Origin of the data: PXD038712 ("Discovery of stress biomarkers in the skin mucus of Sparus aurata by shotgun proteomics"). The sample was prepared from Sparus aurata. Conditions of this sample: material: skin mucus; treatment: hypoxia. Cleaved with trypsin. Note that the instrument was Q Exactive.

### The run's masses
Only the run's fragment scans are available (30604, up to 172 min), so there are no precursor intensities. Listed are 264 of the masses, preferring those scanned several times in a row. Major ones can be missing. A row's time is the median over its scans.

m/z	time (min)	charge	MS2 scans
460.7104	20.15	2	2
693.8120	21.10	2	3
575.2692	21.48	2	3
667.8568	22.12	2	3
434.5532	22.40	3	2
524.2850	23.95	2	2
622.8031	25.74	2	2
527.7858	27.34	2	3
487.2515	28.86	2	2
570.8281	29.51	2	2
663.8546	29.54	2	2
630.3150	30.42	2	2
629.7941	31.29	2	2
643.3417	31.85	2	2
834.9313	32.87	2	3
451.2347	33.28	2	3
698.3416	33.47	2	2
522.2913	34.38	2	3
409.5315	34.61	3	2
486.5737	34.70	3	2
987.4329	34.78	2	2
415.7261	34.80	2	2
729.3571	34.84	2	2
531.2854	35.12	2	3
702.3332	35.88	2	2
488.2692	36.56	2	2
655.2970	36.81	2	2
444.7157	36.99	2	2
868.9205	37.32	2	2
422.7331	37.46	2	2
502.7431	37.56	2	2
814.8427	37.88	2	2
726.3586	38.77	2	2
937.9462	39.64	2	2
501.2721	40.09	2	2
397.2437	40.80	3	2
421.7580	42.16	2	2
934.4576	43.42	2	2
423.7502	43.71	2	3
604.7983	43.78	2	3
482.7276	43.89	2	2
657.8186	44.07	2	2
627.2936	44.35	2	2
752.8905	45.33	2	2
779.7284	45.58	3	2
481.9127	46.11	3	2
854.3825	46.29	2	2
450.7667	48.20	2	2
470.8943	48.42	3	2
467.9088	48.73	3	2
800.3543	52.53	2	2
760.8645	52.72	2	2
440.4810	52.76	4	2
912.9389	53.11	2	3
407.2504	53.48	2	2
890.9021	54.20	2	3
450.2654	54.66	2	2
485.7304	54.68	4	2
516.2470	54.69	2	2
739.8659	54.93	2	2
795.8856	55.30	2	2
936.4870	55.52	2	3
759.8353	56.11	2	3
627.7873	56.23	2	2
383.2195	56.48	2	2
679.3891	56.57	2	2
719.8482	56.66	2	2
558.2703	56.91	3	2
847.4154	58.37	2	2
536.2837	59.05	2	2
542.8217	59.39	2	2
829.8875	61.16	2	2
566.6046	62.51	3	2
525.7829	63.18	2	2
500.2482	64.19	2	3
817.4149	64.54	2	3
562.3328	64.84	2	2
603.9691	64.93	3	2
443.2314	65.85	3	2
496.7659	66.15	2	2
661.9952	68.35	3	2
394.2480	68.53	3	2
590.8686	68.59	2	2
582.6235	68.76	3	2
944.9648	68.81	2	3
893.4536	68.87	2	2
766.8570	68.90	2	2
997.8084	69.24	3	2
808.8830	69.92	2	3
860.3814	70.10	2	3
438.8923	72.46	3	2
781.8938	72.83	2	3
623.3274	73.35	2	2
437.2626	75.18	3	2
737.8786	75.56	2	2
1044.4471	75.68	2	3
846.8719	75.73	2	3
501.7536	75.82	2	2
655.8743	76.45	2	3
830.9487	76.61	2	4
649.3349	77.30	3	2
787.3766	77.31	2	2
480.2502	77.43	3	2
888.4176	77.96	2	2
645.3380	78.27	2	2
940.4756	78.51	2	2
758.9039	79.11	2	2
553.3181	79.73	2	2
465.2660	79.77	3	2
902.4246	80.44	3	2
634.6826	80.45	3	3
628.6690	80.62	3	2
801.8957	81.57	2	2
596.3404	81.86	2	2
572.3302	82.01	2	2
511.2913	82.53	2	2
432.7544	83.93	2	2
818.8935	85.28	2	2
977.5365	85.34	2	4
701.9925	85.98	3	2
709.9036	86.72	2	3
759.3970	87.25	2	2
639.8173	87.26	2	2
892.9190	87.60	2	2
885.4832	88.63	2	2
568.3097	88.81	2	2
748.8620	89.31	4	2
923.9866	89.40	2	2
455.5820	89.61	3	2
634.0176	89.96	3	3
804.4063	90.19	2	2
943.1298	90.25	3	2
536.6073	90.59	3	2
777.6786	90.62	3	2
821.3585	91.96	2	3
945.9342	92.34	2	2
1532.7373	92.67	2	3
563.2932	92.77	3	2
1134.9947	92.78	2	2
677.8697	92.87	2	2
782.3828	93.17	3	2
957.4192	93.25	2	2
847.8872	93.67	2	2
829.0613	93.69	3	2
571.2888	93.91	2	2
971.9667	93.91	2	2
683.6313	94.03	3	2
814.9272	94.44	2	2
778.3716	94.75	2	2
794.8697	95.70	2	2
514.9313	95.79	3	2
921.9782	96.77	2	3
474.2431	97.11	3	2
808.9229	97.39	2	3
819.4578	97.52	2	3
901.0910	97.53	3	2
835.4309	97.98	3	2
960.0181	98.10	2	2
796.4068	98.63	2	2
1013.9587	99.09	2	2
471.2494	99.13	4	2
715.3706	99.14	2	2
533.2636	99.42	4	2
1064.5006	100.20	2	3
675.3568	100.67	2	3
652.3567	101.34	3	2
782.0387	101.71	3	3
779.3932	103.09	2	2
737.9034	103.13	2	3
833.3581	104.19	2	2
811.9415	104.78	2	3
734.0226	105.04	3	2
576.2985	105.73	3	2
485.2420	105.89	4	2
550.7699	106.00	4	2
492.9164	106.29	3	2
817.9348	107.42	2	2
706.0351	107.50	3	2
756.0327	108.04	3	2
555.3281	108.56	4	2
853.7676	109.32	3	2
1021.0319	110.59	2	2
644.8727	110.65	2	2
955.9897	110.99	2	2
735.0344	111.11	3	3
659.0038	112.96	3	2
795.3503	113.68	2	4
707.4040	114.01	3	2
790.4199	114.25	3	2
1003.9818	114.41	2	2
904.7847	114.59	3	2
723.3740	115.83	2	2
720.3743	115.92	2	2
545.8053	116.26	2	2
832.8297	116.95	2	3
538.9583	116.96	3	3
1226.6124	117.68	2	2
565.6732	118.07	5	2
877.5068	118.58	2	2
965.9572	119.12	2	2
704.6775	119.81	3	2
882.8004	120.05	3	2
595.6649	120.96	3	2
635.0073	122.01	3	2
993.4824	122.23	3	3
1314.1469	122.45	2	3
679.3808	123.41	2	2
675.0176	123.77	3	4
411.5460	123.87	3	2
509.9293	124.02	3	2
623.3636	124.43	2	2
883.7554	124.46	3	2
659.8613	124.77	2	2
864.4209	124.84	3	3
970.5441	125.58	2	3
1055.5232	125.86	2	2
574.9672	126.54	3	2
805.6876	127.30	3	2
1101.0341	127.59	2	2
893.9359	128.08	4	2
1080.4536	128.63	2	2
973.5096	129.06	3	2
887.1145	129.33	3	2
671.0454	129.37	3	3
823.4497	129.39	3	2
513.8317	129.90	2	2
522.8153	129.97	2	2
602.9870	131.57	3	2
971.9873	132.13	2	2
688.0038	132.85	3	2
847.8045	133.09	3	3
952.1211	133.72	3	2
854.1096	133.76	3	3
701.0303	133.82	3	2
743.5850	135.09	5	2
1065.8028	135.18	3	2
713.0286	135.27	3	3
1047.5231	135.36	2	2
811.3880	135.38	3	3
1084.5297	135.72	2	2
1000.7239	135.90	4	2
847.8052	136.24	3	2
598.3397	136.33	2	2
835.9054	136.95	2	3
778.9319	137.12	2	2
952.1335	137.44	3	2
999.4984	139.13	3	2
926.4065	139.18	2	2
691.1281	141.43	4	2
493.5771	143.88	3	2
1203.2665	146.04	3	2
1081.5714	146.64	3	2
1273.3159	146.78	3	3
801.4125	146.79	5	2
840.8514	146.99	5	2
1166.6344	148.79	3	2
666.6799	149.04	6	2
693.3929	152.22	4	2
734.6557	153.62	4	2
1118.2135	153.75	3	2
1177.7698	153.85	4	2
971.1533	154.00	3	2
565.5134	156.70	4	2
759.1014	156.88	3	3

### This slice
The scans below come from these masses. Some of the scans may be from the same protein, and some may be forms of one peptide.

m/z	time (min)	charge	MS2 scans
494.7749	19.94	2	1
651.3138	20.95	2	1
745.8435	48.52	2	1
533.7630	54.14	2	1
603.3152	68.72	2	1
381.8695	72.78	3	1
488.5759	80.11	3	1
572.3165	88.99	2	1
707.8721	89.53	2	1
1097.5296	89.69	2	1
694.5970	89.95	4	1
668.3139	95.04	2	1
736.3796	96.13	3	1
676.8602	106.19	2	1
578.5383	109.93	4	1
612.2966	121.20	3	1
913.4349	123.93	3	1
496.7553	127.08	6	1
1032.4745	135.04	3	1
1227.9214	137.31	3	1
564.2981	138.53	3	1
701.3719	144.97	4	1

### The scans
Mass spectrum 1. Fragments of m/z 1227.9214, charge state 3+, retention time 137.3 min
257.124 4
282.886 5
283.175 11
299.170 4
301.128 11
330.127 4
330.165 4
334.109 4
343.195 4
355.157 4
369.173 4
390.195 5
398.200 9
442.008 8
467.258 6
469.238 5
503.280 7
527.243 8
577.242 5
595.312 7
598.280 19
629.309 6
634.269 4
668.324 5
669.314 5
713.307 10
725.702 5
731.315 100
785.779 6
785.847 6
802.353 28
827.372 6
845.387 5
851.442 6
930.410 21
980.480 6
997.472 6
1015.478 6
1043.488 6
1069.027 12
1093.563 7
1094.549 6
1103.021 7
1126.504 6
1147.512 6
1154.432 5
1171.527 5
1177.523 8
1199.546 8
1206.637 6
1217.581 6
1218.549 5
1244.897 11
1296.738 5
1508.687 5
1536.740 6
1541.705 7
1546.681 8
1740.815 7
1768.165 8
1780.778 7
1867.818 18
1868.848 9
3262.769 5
Likeliest peptide: VASELESEGLMAEEAPAVQAQQQELLGAAPGKDEAD
Probability correct: 0.90
Not ruled out: none
Fragment assignments: 577.242 = y5, 634.269 = y6, 731.315 = y7, 802.353 = y8, 930.410 = y10, 1043.488 = y11, 1541.705 = y15, 1740.815 = y17, 629.309 = b6, 845.387 = b8, 1015.478 = b10, 1217.581 = b12, 1546.681 = b15, 713.307 = y7-H2O, 369.173 = b4-H2O, 827.372 = b8-H2O, 997.472 = b10-H2O, 1199.546 = b12-H2O, 257.124 = QQ internal, 283.175 = PGK internal, 299.170 = AVQ internal, 330.127 = AEE internal, 330.165 = SEL internal, 398.200 = PGKD internal, 467.258 = PAVQA internal, 527.243 = PGKDE internal, 595.312 = PAVQAQ internal, 598.280 = PGKDEA internal

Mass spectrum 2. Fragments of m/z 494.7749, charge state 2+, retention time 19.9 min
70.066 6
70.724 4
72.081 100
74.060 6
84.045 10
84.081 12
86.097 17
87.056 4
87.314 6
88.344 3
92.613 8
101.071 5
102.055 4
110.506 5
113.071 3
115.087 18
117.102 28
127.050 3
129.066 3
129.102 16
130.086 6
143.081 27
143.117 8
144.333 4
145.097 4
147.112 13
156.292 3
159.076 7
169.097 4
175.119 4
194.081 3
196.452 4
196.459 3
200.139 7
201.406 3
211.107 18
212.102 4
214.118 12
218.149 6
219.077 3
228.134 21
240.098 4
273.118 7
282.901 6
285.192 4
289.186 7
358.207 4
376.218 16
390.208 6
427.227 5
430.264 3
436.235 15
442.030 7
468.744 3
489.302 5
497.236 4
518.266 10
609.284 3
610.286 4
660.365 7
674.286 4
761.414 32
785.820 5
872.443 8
Likeliest peptide: VQTGNISAAK
Probability correct: 0.99
Not ruled out: none
Fragment assignments: 147.112 = y1, 218.149 = y2, 289.186 = y3, 376.218 = y4, 489.302 = y5, 660.365 = y7, 761.414 = y8, 228.134 = b2, 129.102 = y1-H2O, 130.086 = y1-NH3, 358.207 = y4-H2O, 872.443 = y9-NH3, 436.235 = y9-H2O^2, 211.107 = b2-NH3, 200.139 = a2, 115.087 = AA-CO internal, 143.081 = AA internal, 159.076 = TG internal, 273.118 = TGN internal, 72.081 = immonium V, 74.060 = immonium T, 84.045 = immonium Q-NH3, 84.081 = immonium K-NH3, 86.097 = immonium L/I, 87.056 = immonium N, 101.071 = immonium Q

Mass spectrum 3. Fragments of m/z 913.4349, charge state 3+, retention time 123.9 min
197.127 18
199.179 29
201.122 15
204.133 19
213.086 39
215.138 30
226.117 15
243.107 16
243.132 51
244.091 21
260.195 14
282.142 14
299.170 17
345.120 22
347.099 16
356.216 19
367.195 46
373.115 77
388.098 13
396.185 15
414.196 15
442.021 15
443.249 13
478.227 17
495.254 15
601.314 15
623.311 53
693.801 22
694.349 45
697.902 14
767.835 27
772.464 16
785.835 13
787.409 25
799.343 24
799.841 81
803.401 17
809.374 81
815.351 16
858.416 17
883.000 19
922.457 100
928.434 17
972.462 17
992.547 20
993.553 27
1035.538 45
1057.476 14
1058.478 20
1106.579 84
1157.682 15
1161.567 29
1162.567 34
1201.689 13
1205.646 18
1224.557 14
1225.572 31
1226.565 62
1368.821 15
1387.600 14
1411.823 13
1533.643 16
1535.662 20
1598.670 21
Likeliest peptide: LEISSAEQNGSC[+57.0215]EGAVAILDAGAQYGK
Probability correct: 0.99
Not ruled out: none
Fragment assignments: 204.133 = y2, 367.195 = y3, 495.254 = y4, 623.311 = y6, 694.349 = y7, 809.374 = y8, 922.457 = y9, 1035.538 = y10, 1106.579 = y11, 1205.646 = y12, 243.132 = b2, 356.216 = b3, 443.249 = b4, 601.314 = b6, 858.416 = b8, 972.462 = b9, 1533.643 = b15, 478.227 = y4-NH3, 396.185 = y8-H2O^2, 215.138 = a2, 201.122 = IS internal, 243.107 = QN internal, 244.091 = DAG internal, 299.170 = GAVA internal, 347.099 = C[+57.0215]EG internal
Looks chimeric with: LIPDC[+57.0215]PAELAMM[+15.9949]YQR [z=2] - 815.351 = y6, 928.434 = y7, 1057.476 = y8, 1225.572 = y10

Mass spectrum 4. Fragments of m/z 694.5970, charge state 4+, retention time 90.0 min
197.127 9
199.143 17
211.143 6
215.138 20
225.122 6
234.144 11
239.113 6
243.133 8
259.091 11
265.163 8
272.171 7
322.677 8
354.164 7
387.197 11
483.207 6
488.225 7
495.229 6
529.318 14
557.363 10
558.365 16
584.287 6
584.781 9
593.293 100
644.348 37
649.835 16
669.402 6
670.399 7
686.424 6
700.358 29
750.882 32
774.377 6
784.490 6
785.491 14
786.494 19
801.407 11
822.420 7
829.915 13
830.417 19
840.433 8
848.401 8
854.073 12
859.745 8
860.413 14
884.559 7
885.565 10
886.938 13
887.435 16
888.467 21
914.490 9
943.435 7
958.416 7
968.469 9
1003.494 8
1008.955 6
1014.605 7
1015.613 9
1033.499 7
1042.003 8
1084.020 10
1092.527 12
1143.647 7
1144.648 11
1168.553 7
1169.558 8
Likeliest peptide: VVNAAHTFYNGTTTLPISDEDRTPR
Probability correct: 0.99
Not ruled out: none
Fragment assignments: 272.171 = y2, 529.318 = y4, 265.163 = y4^2, 644.348 = y5, 322.677 = y5^2, 387.197 = y6^2, 488.225 = y8^2, 593.293 = y10^2, 649.835 = y11^2, 700.358 = y12^2, 750.882 = y13^2, 801.407 = y14^2, 829.915 = y15^2, 886.938 = y16^2, 968.469 = y17^2, 1042.003 = y18^2, 1092.527 = y19^2, 774.377 = y20^3, 859.745 = y23^3, 199.143 = b2, 840.433 = b8, 1003.494 = b9, 958.416 = y8-NH3, 1168.553 = y10-NH3, 584.287 = y10-H2O^2, 584.781 = y10-NH3^2, 1033.499 = y18-NH3^2, 1084.020 = y19-NH3^2, 822.420 = b8-H2O, 197.127 = TL-H2O internal, 211.143 = LP internal, 215.138 = TL internal, 239.113 = HT internal, 830.417 = y15^2 13C, 887.435 = y16^2 13C, 1169.558 = y10-NH3 13C

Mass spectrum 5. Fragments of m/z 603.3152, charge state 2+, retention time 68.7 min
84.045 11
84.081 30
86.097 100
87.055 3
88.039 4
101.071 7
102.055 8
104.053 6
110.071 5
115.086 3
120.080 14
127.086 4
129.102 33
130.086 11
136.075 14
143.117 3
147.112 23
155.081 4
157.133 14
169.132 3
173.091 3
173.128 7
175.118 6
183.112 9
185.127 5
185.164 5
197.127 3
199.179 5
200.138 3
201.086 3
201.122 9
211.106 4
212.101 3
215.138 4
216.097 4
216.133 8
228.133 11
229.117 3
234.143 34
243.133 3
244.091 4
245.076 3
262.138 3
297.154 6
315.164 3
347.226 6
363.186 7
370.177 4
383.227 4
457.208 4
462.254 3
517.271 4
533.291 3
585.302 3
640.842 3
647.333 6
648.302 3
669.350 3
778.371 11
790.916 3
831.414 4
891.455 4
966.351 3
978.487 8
Likeliest peptide: LNSLMNAVTDK
Probability correct: 0.99
Not ruled out: none
Fragment assignments: 147.112 = y1, 262.138 = y2, 363.186 = y3, 462.254 = y4, 533.291 = y5, 647.333 = y6, 778.371 = y7, 891.455 = y8, 978.487 = y9, 228.133 = b2, 315.164 = b3, 129.102 = y1-H2O, 130.086 = y1-NH3, 211.106 = b2-NH3, 297.154 = b3-H2O, 200.138 = a2, 84.081 = immonium K-NH3, 86.097 = immonium L/I, 87.055 = immonium N, 88.039 = immonium D, 104.053 = immonium M

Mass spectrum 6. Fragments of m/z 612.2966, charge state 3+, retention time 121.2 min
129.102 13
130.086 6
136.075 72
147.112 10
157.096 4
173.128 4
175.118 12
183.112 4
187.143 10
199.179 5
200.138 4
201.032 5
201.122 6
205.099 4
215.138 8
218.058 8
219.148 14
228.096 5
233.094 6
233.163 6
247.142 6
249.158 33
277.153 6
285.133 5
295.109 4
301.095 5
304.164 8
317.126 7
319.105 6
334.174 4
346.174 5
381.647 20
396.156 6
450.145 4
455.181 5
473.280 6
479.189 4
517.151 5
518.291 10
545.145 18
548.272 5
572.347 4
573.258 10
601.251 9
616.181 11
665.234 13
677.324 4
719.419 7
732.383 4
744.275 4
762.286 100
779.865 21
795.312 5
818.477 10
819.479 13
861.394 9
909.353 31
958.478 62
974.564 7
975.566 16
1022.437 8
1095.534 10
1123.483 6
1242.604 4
Likeliest peptide: LYGMQFHPEVDLTER
Probability correct: 0.99
Not ruled out: none
Fragment assignments: 175.118 = y1, 518.291 = y4, 732.383 = y6, 958.478 = y8, 1095.534 = y9, 548.272 = y9^2, 1242.604 = y10, 779.865 = y13^2, 861.394 = y14^2, 277.153 = b2, 334.174 = b3, 677.324 = y11-NH3^2, 249.158 = a2, 317.126 = GMQ internal, 136.075 = immonium Y

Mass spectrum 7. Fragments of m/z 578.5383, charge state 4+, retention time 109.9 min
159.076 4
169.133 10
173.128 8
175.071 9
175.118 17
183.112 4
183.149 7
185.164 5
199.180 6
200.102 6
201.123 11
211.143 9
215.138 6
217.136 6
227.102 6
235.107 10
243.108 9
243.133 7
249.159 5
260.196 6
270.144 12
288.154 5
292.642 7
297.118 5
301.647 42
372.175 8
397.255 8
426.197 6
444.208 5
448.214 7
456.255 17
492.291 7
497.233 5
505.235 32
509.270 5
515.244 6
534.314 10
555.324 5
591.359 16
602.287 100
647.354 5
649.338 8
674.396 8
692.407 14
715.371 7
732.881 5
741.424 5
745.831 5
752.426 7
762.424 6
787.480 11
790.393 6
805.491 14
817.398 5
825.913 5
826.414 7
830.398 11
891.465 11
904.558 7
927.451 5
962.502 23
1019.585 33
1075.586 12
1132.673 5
Likeliest peptide: SSLSSAQADFNQLAELDHHIK
Probability correct: 0.99
Not ruled out: none
Fragment assignments: 260.196 = y2, 397.255 = y3, 534.314 = y4, 649.338 = y5, 762.424 = y6, 891.465 = y7, 962.502 = y8, 1075.586 = y9, 732.881 = y12^2, 790.393 = y13^2, 825.913 = y14^2, 175.071 = b2, 288.154 = b3, 817.398 = y14-NH3^2, 270.144 = b3-H2O, 444.208 = b5-H2O, 515.244 = b6-H2O, 826.414 = y14^2 13C

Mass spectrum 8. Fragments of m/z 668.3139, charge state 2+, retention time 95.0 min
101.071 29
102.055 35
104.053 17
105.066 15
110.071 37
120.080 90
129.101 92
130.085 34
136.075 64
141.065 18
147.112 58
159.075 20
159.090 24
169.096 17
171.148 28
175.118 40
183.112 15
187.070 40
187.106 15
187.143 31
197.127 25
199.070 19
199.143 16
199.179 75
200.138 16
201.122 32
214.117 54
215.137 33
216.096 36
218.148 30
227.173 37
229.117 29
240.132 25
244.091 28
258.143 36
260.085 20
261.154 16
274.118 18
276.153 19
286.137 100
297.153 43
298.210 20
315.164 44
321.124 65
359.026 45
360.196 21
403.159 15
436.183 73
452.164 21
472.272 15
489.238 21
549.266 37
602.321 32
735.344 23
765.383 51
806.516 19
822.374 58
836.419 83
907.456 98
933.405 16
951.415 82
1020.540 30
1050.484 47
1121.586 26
Likeliest peptide: ADVVESWIC[+57.0215]EK
Probability correct: 0.99
Not ruled out: none
Fragment assignments: 147.112 = y1, 276.153 = y2, 436.183 = y3, 549.266 = y4, 735.344 = y5, 822.374 = y6, 951.415 = y7, 1050.484 = y8, 187.070 = b2, 286.137 = b3, 129.101 = y1-H2O, 130.085 = y1-NH3, 933.405 = y7-H2O, 159.075 = a2, 258.143 = a3, 403.159 = ESW internal, 102.055 = immonium E, 159.090 = immonium W

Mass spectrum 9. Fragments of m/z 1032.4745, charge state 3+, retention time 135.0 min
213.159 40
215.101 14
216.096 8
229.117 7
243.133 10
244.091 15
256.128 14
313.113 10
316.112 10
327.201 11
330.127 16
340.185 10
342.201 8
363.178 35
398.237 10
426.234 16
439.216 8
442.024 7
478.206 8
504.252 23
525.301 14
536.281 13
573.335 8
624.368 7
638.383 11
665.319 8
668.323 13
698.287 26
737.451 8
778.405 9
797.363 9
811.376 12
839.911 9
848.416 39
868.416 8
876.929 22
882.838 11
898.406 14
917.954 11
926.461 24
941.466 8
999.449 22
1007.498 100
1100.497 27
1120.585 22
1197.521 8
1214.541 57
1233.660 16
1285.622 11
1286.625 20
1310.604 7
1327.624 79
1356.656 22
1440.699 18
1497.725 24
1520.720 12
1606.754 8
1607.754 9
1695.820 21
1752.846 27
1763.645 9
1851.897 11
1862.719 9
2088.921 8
Likeliest peptide: DVDAEYYGYRDEDDGVLLPLETQYEK
Probability correct: 0.90
Not ruled out: none
Fragment assignments: 439.216 = y3, 668.323 = y5, 797.363 = y6, 1007.498 = y8, 504.252 = y8^2, 1120.585 = y9, 1233.660 = y10, 215.101 = b2, 330.127 = b3, 1763.645 = b15, 1862.719 = b16, 1214.541 = b21^2, 316.112 = DAE internal, 340.185 = PLE internal

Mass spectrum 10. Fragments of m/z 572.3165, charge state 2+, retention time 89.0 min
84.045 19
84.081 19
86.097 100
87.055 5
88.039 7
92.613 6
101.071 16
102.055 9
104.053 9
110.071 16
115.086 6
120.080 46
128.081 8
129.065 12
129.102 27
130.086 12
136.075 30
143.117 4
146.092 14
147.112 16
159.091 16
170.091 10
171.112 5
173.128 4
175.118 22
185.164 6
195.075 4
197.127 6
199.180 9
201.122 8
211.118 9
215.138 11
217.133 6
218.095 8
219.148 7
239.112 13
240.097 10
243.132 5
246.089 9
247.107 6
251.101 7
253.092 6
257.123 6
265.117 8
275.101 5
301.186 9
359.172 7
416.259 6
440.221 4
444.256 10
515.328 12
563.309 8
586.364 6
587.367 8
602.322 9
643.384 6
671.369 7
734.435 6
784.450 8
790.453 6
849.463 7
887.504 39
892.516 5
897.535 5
Likeliest peptide: QQPFQNLLR
Probability correct: 0.99
Not ruled out: none
Fragment assignments: 175.118 = y1, 515.328 = y4, 643.384 = y5, 790.453 = y6, 887.504 = y7, 444.256 = y7^2, 257.123 = b2, 239.112 = b2-H2O, 240.097 = b2-NH3, 101.071 = a1, 563.309 = precursor-H2O^2, 84.045 = immonium Q-NH3, 86.097 = immonium L/I, 87.055 = immonium N, 120.080 = immonium F

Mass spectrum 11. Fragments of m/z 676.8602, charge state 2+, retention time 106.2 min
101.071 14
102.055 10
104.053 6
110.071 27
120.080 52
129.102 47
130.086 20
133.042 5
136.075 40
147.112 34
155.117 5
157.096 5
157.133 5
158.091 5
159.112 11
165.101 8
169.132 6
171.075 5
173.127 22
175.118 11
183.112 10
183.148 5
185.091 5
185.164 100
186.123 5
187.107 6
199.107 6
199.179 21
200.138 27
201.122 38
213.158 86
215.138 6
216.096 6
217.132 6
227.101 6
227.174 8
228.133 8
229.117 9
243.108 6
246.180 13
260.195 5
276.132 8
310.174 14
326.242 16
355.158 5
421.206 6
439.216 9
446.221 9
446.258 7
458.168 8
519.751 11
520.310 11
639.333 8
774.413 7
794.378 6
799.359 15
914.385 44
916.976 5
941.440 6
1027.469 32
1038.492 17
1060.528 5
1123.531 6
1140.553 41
Likeliest peptide: IVLLDC[+57.0215]SLEYK
Probability correct: 0.99
Not ruled out: none
Fragment assignments: 147.112 = y1, 310.174 = y2, 439.216 = y3, 639.333 = y5, 799.359 = y6, 914.385 = y7, 1027.469 = y8, 1140.553 = y9, 213.158 = b2, 326.242 = b3, 129.102 = y1-H2O, 130.086 = y1-NH3, 421.206 = y3-H2O, 1123.531 = y9-NH3, 185.164 = a2, 173.127 = SL-CO internal, 183.112 = SL-H2O internal, 199.179 = LL-CO internal, 201.122 = SL internal, 227.174 = LL internal, 229.117 = LD internal, 102.055 = immonium E, 133.042 = immonium C(cam), 136.075 = immonium Y

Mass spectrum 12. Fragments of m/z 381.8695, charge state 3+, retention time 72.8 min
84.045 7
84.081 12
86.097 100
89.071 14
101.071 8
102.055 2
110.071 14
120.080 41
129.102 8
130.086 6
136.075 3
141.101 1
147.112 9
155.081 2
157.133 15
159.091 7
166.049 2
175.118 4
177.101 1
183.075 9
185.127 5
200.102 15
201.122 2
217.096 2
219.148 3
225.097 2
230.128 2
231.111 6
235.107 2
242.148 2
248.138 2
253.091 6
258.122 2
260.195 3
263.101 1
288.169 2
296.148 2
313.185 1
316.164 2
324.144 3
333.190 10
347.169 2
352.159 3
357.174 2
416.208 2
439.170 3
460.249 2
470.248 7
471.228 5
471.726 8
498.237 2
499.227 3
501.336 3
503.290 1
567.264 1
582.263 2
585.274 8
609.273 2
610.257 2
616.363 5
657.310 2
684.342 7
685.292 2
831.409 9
Likeliest peptide: LAQFVDHWK
Probability correct: 0.99
Not ruled out: none
Fragment assignments: 147.112 = y1, 333.190 = y2, 470.248 = y3, 585.274 = y4, 684.342 = y5, 831.409 = y6, 416.208 = y6^2, 185.127 = b2, 313.185 = b3, 460.249 = b4, 129.102 = y1-H2O, 130.086 = y1-NH3, 316.164 = y2-NH3, 567.264 = y4-H2O, 471.228 = y7-H2O^2, 471.726 = y7-NH3^2, 157.133 = a2, 200.102 = AQ internal, 225.097 = DH-CO internal, 253.091 = DH internal, 296.148 = HW-CO internal, 324.144 = HW internal, 347.169 = AQF internal, 352.159 = VDH internal, 439.170 = DHW internal, 499.227 = FVDH internal, 84.045 = immonium Q-NH3, 84.081 = immonium K-NH3, 86.097 = immonium L/I, 101.071 = immonium Q, 110.071 = immonium H, 120.080 = immonium F, 159.091 = immonium W

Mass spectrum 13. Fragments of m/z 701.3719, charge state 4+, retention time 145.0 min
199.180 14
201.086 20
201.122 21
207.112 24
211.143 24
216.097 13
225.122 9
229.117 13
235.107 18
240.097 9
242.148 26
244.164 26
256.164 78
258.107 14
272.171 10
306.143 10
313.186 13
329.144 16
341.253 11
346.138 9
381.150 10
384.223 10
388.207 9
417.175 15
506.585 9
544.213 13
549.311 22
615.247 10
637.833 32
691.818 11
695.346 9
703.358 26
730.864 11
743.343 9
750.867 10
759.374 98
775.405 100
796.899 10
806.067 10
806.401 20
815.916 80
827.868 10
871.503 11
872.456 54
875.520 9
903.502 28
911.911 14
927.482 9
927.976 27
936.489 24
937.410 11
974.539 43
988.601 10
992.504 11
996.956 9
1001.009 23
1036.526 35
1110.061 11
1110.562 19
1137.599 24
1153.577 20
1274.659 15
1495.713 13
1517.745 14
Likeliest peptide: IAALQSFAEQLIGADHYAKPEIFNR
Probability correct: 0.99
Not ruled out: none
Fragment assignments: 549.311 = y4, 775.405 = y6, 388.207 = y6^2, 903.502 = y7, 974.539 = y8, 1137.599 = y9, 1274.659 = y10, 637.833 = y10^2, 695.346 = y11^2, 730.864 = y12^2, 1517.745 = y13, 759.374 = y13^2, 506.585 = y13^3, 815.916 = y14^2, 872.456 = y15^2, 936.489 = y16^2, 1001.009 = y17^2, 1036.526 = y18^2, 1110.061 = y19^2, 1153.577 = y20^2, 256.164 = b3, 750.867 = y13-NH3^2, 927.482 = y16-H2O^2, 927.976 = y16-NH3^2, 201.086 = AE internal, 207.112 = SF-CO internal, 216.097 = QS internal, 235.107 = SF internal, 240.097 = EQ-H2O internal, 242.148 = LQ internal, 258.107 = EQ internal, 306.143 = SFA internal, 313.186 = ALQ internal, 329.144 = AEQ internal, 381.150 = GADH internal, 384.223 = AALQ internal, 1110.562 = y19^2 13C

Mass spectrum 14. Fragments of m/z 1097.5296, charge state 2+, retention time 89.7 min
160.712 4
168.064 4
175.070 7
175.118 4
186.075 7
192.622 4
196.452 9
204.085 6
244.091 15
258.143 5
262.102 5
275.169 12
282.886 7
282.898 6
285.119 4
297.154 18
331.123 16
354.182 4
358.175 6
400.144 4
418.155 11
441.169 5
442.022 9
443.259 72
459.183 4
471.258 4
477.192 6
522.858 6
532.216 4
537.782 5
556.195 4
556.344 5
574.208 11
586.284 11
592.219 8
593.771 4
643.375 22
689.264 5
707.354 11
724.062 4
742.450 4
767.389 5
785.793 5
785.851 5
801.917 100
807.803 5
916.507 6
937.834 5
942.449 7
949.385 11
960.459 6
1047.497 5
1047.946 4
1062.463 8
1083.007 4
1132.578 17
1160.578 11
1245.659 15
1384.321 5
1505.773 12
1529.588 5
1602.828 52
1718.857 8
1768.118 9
Likeliest peptide: SSSSQDPPYLDTSSVSLPAQK
Probability correct: 0.99
Not ruled out: none
Fragment assignments: 275.169 = y2, 443.259 = y4, 556.344 = y5, 643.375 = y6, 742.450 = y7, 916.507 = y9, 1132.578 = y11, 1245.659 = y12, 1505.773 = y14, 1602.828 = y15, 801.917 = y15^2, 175.070 = b2, 262.102 = b3, 477.192 = b5, 592.219 = b6, 689.264 = b7, 949.385 = b9, 1062.463 = b10, 258.143 = y2-NH3, 244.091 = b3-H2O, 331.123 = b4-H2O, 459.183 = b5-H2O, 574.208 = b6-H2O, 297.154 = PAQ internal, 358.175 = PPY internal, 418.155 = SSQD internal, 471.258 = PPYL internal, 586.284 = PPYLD internal

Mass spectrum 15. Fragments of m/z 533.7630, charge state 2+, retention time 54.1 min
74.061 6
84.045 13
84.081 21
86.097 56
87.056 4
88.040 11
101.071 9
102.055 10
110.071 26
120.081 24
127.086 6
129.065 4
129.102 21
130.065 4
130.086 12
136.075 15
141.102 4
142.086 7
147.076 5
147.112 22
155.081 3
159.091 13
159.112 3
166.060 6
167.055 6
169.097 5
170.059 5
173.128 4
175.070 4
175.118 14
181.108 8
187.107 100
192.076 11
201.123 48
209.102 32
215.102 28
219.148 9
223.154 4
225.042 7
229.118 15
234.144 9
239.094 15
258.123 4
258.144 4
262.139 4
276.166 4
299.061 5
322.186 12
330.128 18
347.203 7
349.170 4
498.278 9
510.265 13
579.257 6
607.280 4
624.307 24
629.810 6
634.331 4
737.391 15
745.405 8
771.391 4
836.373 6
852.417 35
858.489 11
Likeliest peptide: DVDLNYATR
Probability correct: 0.99
Not ruled out: none
Fragment assignments: 175.118 = y1, 276.166 = y2, 347.203 = y3, 510.265 = y4, 624.307 = y5, 737.391 = y6, 852.417 = y7, 215.102 = b2, 330.128 = b3, 607.280 = y5-NH3, 88.040 = a1, 187.107 = a2, 201.123 = DL-CO internal, 229.118 = DL internal, 74.061 = immonium T, 86.097 = immonium L/I, 87.056 = immonium N, 136.075 = immonium Y

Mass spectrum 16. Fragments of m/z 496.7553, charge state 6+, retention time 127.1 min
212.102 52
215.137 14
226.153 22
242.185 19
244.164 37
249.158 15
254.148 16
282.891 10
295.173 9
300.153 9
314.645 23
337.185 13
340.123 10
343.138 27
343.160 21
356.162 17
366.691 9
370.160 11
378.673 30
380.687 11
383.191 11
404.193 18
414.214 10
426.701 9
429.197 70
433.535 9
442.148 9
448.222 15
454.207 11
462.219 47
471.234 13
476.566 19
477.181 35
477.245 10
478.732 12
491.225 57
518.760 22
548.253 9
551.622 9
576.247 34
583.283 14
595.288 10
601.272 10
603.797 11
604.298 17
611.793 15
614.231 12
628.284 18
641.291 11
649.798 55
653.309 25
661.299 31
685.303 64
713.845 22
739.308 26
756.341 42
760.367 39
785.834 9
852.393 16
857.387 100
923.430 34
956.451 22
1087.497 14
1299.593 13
Likeliest peptide: ALSDHHVYLEGTLLKPNMVTAGHSC[+57.0215]PK
Probability correct: 0.99
Not ruled out: none
Fragment assignments: 244.164 = y2, 404.193 = y3, 491.225 = y4, 628.284 = y5, 314.645 = y5^2, 685.303 = y6, 756.341 = y7, 378.673 = y7^2, 857.387 = y8, 429.197 = y8^2, 956.451 = y9, 478.732 = y9^2, 1087.497 = y10, 601.272 = y11^2, 649.798 = y12^2, 433.535 = y12^3, 713.845 = y13^2, 551.622 = y15^3, 661.299 = b6, 760.367 = b7, 380.687 = b7^2, 923.430 = b8, 462.219 = b8^2, 518.760 = b9^2, 583.283 = b10^2, 611.793 = b11^2, 226.153 = y2-H2O, 739.308 = y7-NH3, 370.160 = y7-NH3^2, 641.291 = y12-NH3^2, 254.148 = b3-H2O, 653.309 = b12-H2O^2, 212.102 = PN internal, 215.137 = TL internal, 242.185 = LK internal, 300.153 = LEG internal, 340.123 = SDH internal, 442.148 = GHSC[+57.0215] internal, 471.234 = KPNM internal, 477.181 = SDHH internal

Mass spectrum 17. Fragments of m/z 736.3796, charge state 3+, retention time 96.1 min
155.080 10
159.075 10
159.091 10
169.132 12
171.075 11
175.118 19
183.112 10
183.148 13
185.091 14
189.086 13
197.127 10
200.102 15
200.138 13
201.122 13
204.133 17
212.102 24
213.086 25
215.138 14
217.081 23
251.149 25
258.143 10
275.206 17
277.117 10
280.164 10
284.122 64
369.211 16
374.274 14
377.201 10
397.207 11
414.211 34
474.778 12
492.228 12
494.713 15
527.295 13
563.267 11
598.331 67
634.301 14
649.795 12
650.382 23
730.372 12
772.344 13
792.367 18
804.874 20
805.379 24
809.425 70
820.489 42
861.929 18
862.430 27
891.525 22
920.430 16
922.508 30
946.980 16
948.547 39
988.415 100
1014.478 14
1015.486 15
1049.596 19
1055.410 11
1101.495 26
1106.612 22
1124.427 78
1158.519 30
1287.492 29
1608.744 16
Likeliest peptide: TDELREEDIGTGAGLFEVKK
Probability correct: 0.99
Not ruled out: none
Fragment assignments: 275.206 = y2, 374.274 = y3, 650.382 = y5, 820.489 = y7, 891.525 = y8, 948.547 = y9, 474.778 = y9^2, 1049.596 = y10, 1106.612 = y11, 217.081 = b2, 988.415 = b8, 494.713 = b8^2, 1101.495 = b9, 1158.519 = b10, 649.795 = b12-H2O^2, 189.086 = a2, 730.372 = precursor-H2O^3

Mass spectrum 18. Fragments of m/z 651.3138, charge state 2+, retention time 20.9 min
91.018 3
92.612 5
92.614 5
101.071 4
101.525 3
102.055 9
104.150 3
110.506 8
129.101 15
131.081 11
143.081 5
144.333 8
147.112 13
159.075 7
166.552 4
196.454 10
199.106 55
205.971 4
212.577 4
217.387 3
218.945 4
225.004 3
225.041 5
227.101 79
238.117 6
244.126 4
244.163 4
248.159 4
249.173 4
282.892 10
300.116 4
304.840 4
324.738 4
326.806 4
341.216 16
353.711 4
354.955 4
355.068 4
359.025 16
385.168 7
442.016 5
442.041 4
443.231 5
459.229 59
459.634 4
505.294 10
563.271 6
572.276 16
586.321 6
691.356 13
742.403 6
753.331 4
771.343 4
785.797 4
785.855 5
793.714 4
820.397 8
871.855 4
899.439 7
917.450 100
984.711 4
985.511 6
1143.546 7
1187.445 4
Likeliest peptide: ASPEPEGEGTVTK
Probability correct: 0.99
Not ruled out: none
Fragment assignments: 147.112 = y1, 248.159 = y2, 505.294 = y5, 691.356 = y7, 820.397 = y8, 917.450 = y9, 459.229 = y9^2, 1143.546 = y11, 572.276 = y11^2, 159.075 = b2, 385.168 = b4, 129.101 = y1-H2O, 899.439 = y9-H2O, 563.271 = y11-H2O^2, 238.117 = b3-H2O, 131.081 = a2, 199.106 = PE-CO internal, 227.101 = PE internal, 102.055 = immonium E

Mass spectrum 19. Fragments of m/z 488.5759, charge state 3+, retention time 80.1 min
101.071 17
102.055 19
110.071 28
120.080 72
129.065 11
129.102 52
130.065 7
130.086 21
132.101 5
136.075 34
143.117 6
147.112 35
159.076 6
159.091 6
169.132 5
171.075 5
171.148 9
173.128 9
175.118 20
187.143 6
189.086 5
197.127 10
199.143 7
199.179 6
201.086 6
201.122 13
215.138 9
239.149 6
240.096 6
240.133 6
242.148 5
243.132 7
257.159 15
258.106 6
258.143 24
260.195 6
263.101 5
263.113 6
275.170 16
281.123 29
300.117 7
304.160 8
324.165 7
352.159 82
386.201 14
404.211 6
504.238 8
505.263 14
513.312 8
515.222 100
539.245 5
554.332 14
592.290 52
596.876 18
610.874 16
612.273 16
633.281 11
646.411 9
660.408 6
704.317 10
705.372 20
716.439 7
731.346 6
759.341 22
Likeliest peptide: [+42.0106]-THAYPFLSTEQK
Probability correct: 0.99
Not ruled out: none
Fragment assignments: 147.112 = y1, 275.170 = y2, 404.211 = y3, 505.263 = y4, 592.290 = y5, 705.372 = y6, 281.123 = b2, 352.159 = b3, 515.222 = b4, 612.273 = b5, 759.341 = b6, 129.102 = y1-H2O, 130.086 = y1-NH3, 257.159 = y2-H2O, 258.143 = y2-NH3, 386.201 = y3-H2O, 263.113 = b2-H2O, 324.165 = a3, 731.346 = a6, 171.075 = ST-H2O internal, 173.128 = LS-CO internal, 189.086 = ST internal, 201.122 = LS internal, 240.096 = EQ-H2O internal, 258.106 = EQ internal, 101.071 = immonium Q, 102.055 = immonium E, 110.071 = immonium H, 120.080 = immonium F, 136.075 = immonium Y

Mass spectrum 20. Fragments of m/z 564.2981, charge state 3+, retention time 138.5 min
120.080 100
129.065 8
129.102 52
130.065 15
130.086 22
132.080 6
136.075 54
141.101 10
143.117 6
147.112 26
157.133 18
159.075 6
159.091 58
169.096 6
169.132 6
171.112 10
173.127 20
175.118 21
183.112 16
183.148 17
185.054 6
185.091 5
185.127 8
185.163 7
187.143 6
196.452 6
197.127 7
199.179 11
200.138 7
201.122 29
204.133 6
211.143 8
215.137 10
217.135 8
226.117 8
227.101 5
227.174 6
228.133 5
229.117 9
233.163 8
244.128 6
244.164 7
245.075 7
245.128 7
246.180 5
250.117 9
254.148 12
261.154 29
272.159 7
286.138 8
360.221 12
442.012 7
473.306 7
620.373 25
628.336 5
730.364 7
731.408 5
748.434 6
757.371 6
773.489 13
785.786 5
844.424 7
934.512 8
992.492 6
Likeliest peptide: LSALDEQWQFLVNK
Probability correct: 0.99
Not ruled out: none
Fragment assignments: 147.112 = y1, 261.154 = y2, 360.221 = y3, 473.306 = y4, 620.373 = y5, 748.434 = y6, 934.512 = y7, 201.122 = b2, 272.159 = b3, 757.371 = b7, 129.102 = y1-H2O, 130.086 = y1-NH3, 244.128 = y2-NH3, 731.408 = y6-NH3, 183.112 = b2-H2O, 254.148 = b3-H2O, 173.127 = a2, 244.164 = a3, 157.133 = AL-CO internal, 159.075 = SA internal, 185.127 = AL internal, 229.117 = LD internal, 245.075 = DE internal, 120.080 = immonium F, 159.091 = immonium W

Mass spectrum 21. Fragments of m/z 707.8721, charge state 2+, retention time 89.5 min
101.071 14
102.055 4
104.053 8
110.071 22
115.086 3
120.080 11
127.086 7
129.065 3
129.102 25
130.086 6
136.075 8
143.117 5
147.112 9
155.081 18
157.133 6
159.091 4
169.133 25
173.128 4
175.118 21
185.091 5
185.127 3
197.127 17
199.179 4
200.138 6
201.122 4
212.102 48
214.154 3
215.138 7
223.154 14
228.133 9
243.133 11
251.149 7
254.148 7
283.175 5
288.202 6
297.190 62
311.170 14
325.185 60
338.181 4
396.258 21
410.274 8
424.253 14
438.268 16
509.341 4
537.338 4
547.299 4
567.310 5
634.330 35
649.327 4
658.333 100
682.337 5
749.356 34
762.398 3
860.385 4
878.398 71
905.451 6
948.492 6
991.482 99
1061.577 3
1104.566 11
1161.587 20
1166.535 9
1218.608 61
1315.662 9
Likeliest peptide: VPGGIIEDSC[+57.0215]VLR
Probability correct: 0.99
Not ruled out: none
Fragment assignments: 175.118 = y1, 288.202 = y2, 547.299 = y4, 634.330 = y5, 749.356 = y6, 878.398 = y7, 991.482 = y8, 1104.566 = y9, 1161.587 = y10, 1218.608 = y11, 1315.662 = y12, 658.333 = y12^2, 197.127 = b2, 254.148 = b3, 311.170 = b4, 424.253 = b5, 537.338 = b6, 860.385 = y7-H2O, 649.327 = y12-H2O^2, 169.133 = a2, 283.175 = a4, 396.258 = a5, 509.341 = a6, 127.086 = PG-CO internal, 155.081 = PG internal, 212.102 = PGG internal, 215.138 = IE-CO internal, 228.133 = GGI internal, 243.133 = IE internal, 325.185 = PGGI internal, 438.268 = PGGII internal, 567.310 = PGGIIE internal, 102.055 = immonium E

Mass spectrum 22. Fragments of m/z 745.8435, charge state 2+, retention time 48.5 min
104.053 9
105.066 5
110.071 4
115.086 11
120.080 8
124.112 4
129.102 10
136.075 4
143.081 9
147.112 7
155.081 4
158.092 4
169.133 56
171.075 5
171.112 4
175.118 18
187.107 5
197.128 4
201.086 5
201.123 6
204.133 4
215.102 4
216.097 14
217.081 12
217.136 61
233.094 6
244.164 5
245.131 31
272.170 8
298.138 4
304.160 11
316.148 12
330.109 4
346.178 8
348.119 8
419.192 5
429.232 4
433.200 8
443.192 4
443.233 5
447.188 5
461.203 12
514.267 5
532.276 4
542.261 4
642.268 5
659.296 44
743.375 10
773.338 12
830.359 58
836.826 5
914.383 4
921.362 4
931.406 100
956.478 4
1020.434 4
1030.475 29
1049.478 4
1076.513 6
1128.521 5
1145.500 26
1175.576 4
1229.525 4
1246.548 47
Likeliest peptide: LMTDVTGNPEEER
Probability correct: 0.99
Not ruled out: none
Fragment assignments: 175.118 = y1, 304.160 = y2, 433.200 = y3, 659.296 = y5, 773.338 = y6, 830.359 = y7, 931.406 = y8, 1030.475 = y9, 1145.500 = y10, 1246.548 = y11, 245.131 = b2, 346.178 = b3, 461.203 = b4, 158.092 = y1-NH3, 642.268 = y5-NH3, 914.383 = y8-NH3, 1229.525 = y11-NH3, 443.192 = b4-H2O, 542.261 = b5-H2O, 217.136 = a2, 187.107 = DV-CO internal, 201.123 = VT internal, 215.102 = DV internal, 217.081 = TD internal, 233.094 = MT internal, 298.138 = TDV-H2O internal, 316.148 = TDV internal, 330.109 = MTD-H2O internal, 348.119 = MTD internal, 447.188 = MTDV internal, 104.053 = immonium M

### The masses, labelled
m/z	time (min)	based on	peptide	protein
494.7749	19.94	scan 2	VQTGNISAAK	CCT3
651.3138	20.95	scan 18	ASPEPEGEGTVTK	IRF2BP2
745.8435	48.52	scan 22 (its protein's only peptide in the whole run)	LMTDVTGNPEEER	SMARCD2 (rests on one peptide)
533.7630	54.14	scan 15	DVDLNYATR	Ataxin-2-like protein (A0A671YLL6)
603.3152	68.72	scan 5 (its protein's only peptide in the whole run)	LNSLMNAVTDK	WDR18 (rests on one peptide)
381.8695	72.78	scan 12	LAQFVDHWK	SPTAN1
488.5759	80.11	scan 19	[+42.0106]-THAYPFLSTEQK	ALDOA
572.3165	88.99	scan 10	QQPFQNLLR	UPF2
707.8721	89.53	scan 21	VPGGIIEDSC[+57.0215]VLR	CCT3
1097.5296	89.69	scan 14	SSSSQDPPYLDTSSVSLPAQK	Ataxin-2-like protein (A0A671YLL6)
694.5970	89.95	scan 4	VVNAAHTFYNGTTTLPISDEDRTPR	GMPS
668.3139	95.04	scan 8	ADVVESWIC[+57.0215]EK	SPTAN1
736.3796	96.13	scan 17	TDELREEDIGTGAGLFEVKK	CCT3
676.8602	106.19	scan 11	IVLLDC[+57.0215]SLEYK	CCT3
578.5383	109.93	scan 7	SSLSSAQADFNQLAELDHHIK	SPTAN1
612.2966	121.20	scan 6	LYGMQFHPEVDLTER	GMPS
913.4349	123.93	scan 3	LEISSAEQNGSC[+57.0215]EGAVAILDAGAQYGK	GMPS
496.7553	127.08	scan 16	ALSDHHVYLEGTLLKPNMVTAGHSC[+57.0215]PK	ALDOA
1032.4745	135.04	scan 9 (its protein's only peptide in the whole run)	DVDAEYYGYRDEDDGVLLPLETQYEK	ISY1 (rests on one peptide)
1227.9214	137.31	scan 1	VASELESEGLMAEEAPAVQAQQQELLGAAPGKDEAD	SPTAN1
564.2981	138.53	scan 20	LSALDEQWQFLVNK	SPTAN1
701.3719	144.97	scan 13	IAALQSFAEQLIGADHYAKPEIFNR	SPTAN1

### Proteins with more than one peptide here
- Scans 1, 7, 8, 12, 13 and 20: 6 peptides of Spectrin alpha chain, non-erythrocytic 1 (SPTAN1, A0A671Y1M2). These scans cover residues 1133-1168, 1484-1508, 1621-1634, 1833-1841, 1973-1983 and 2126-2146 of its 2481 residues.
- Scans 2, 11, 17 and 21: 4 peptides of T-complex protein 1 subunit gamma (CCT3, A0A671URF2). These scans cover residues 21-30, 203-215, 237-247 and 334-353 of its 540 residues.
- Scans 3, 4 and 6: 3 peptides of GMP synthase [glutamine-hydrolyzing] (GMPS, A0A671YAN0). These scans cover residues 10-36, 181-195 and 293-317 of its 690 residues.
- Scans 14 and 15: 2 peptides of Ataxin-2-like protein (LOC115571262, A0A671YLL6). These scans cover residues 143-151 and 483-503 of its 1049 residues.
- Scans 16 and 19: 2 peptides of Fructose-bisphosphate aldolase (ALDOA, A0A671VEZ0). These scans cover residues 2-13 and 216-242 of its 364 residues.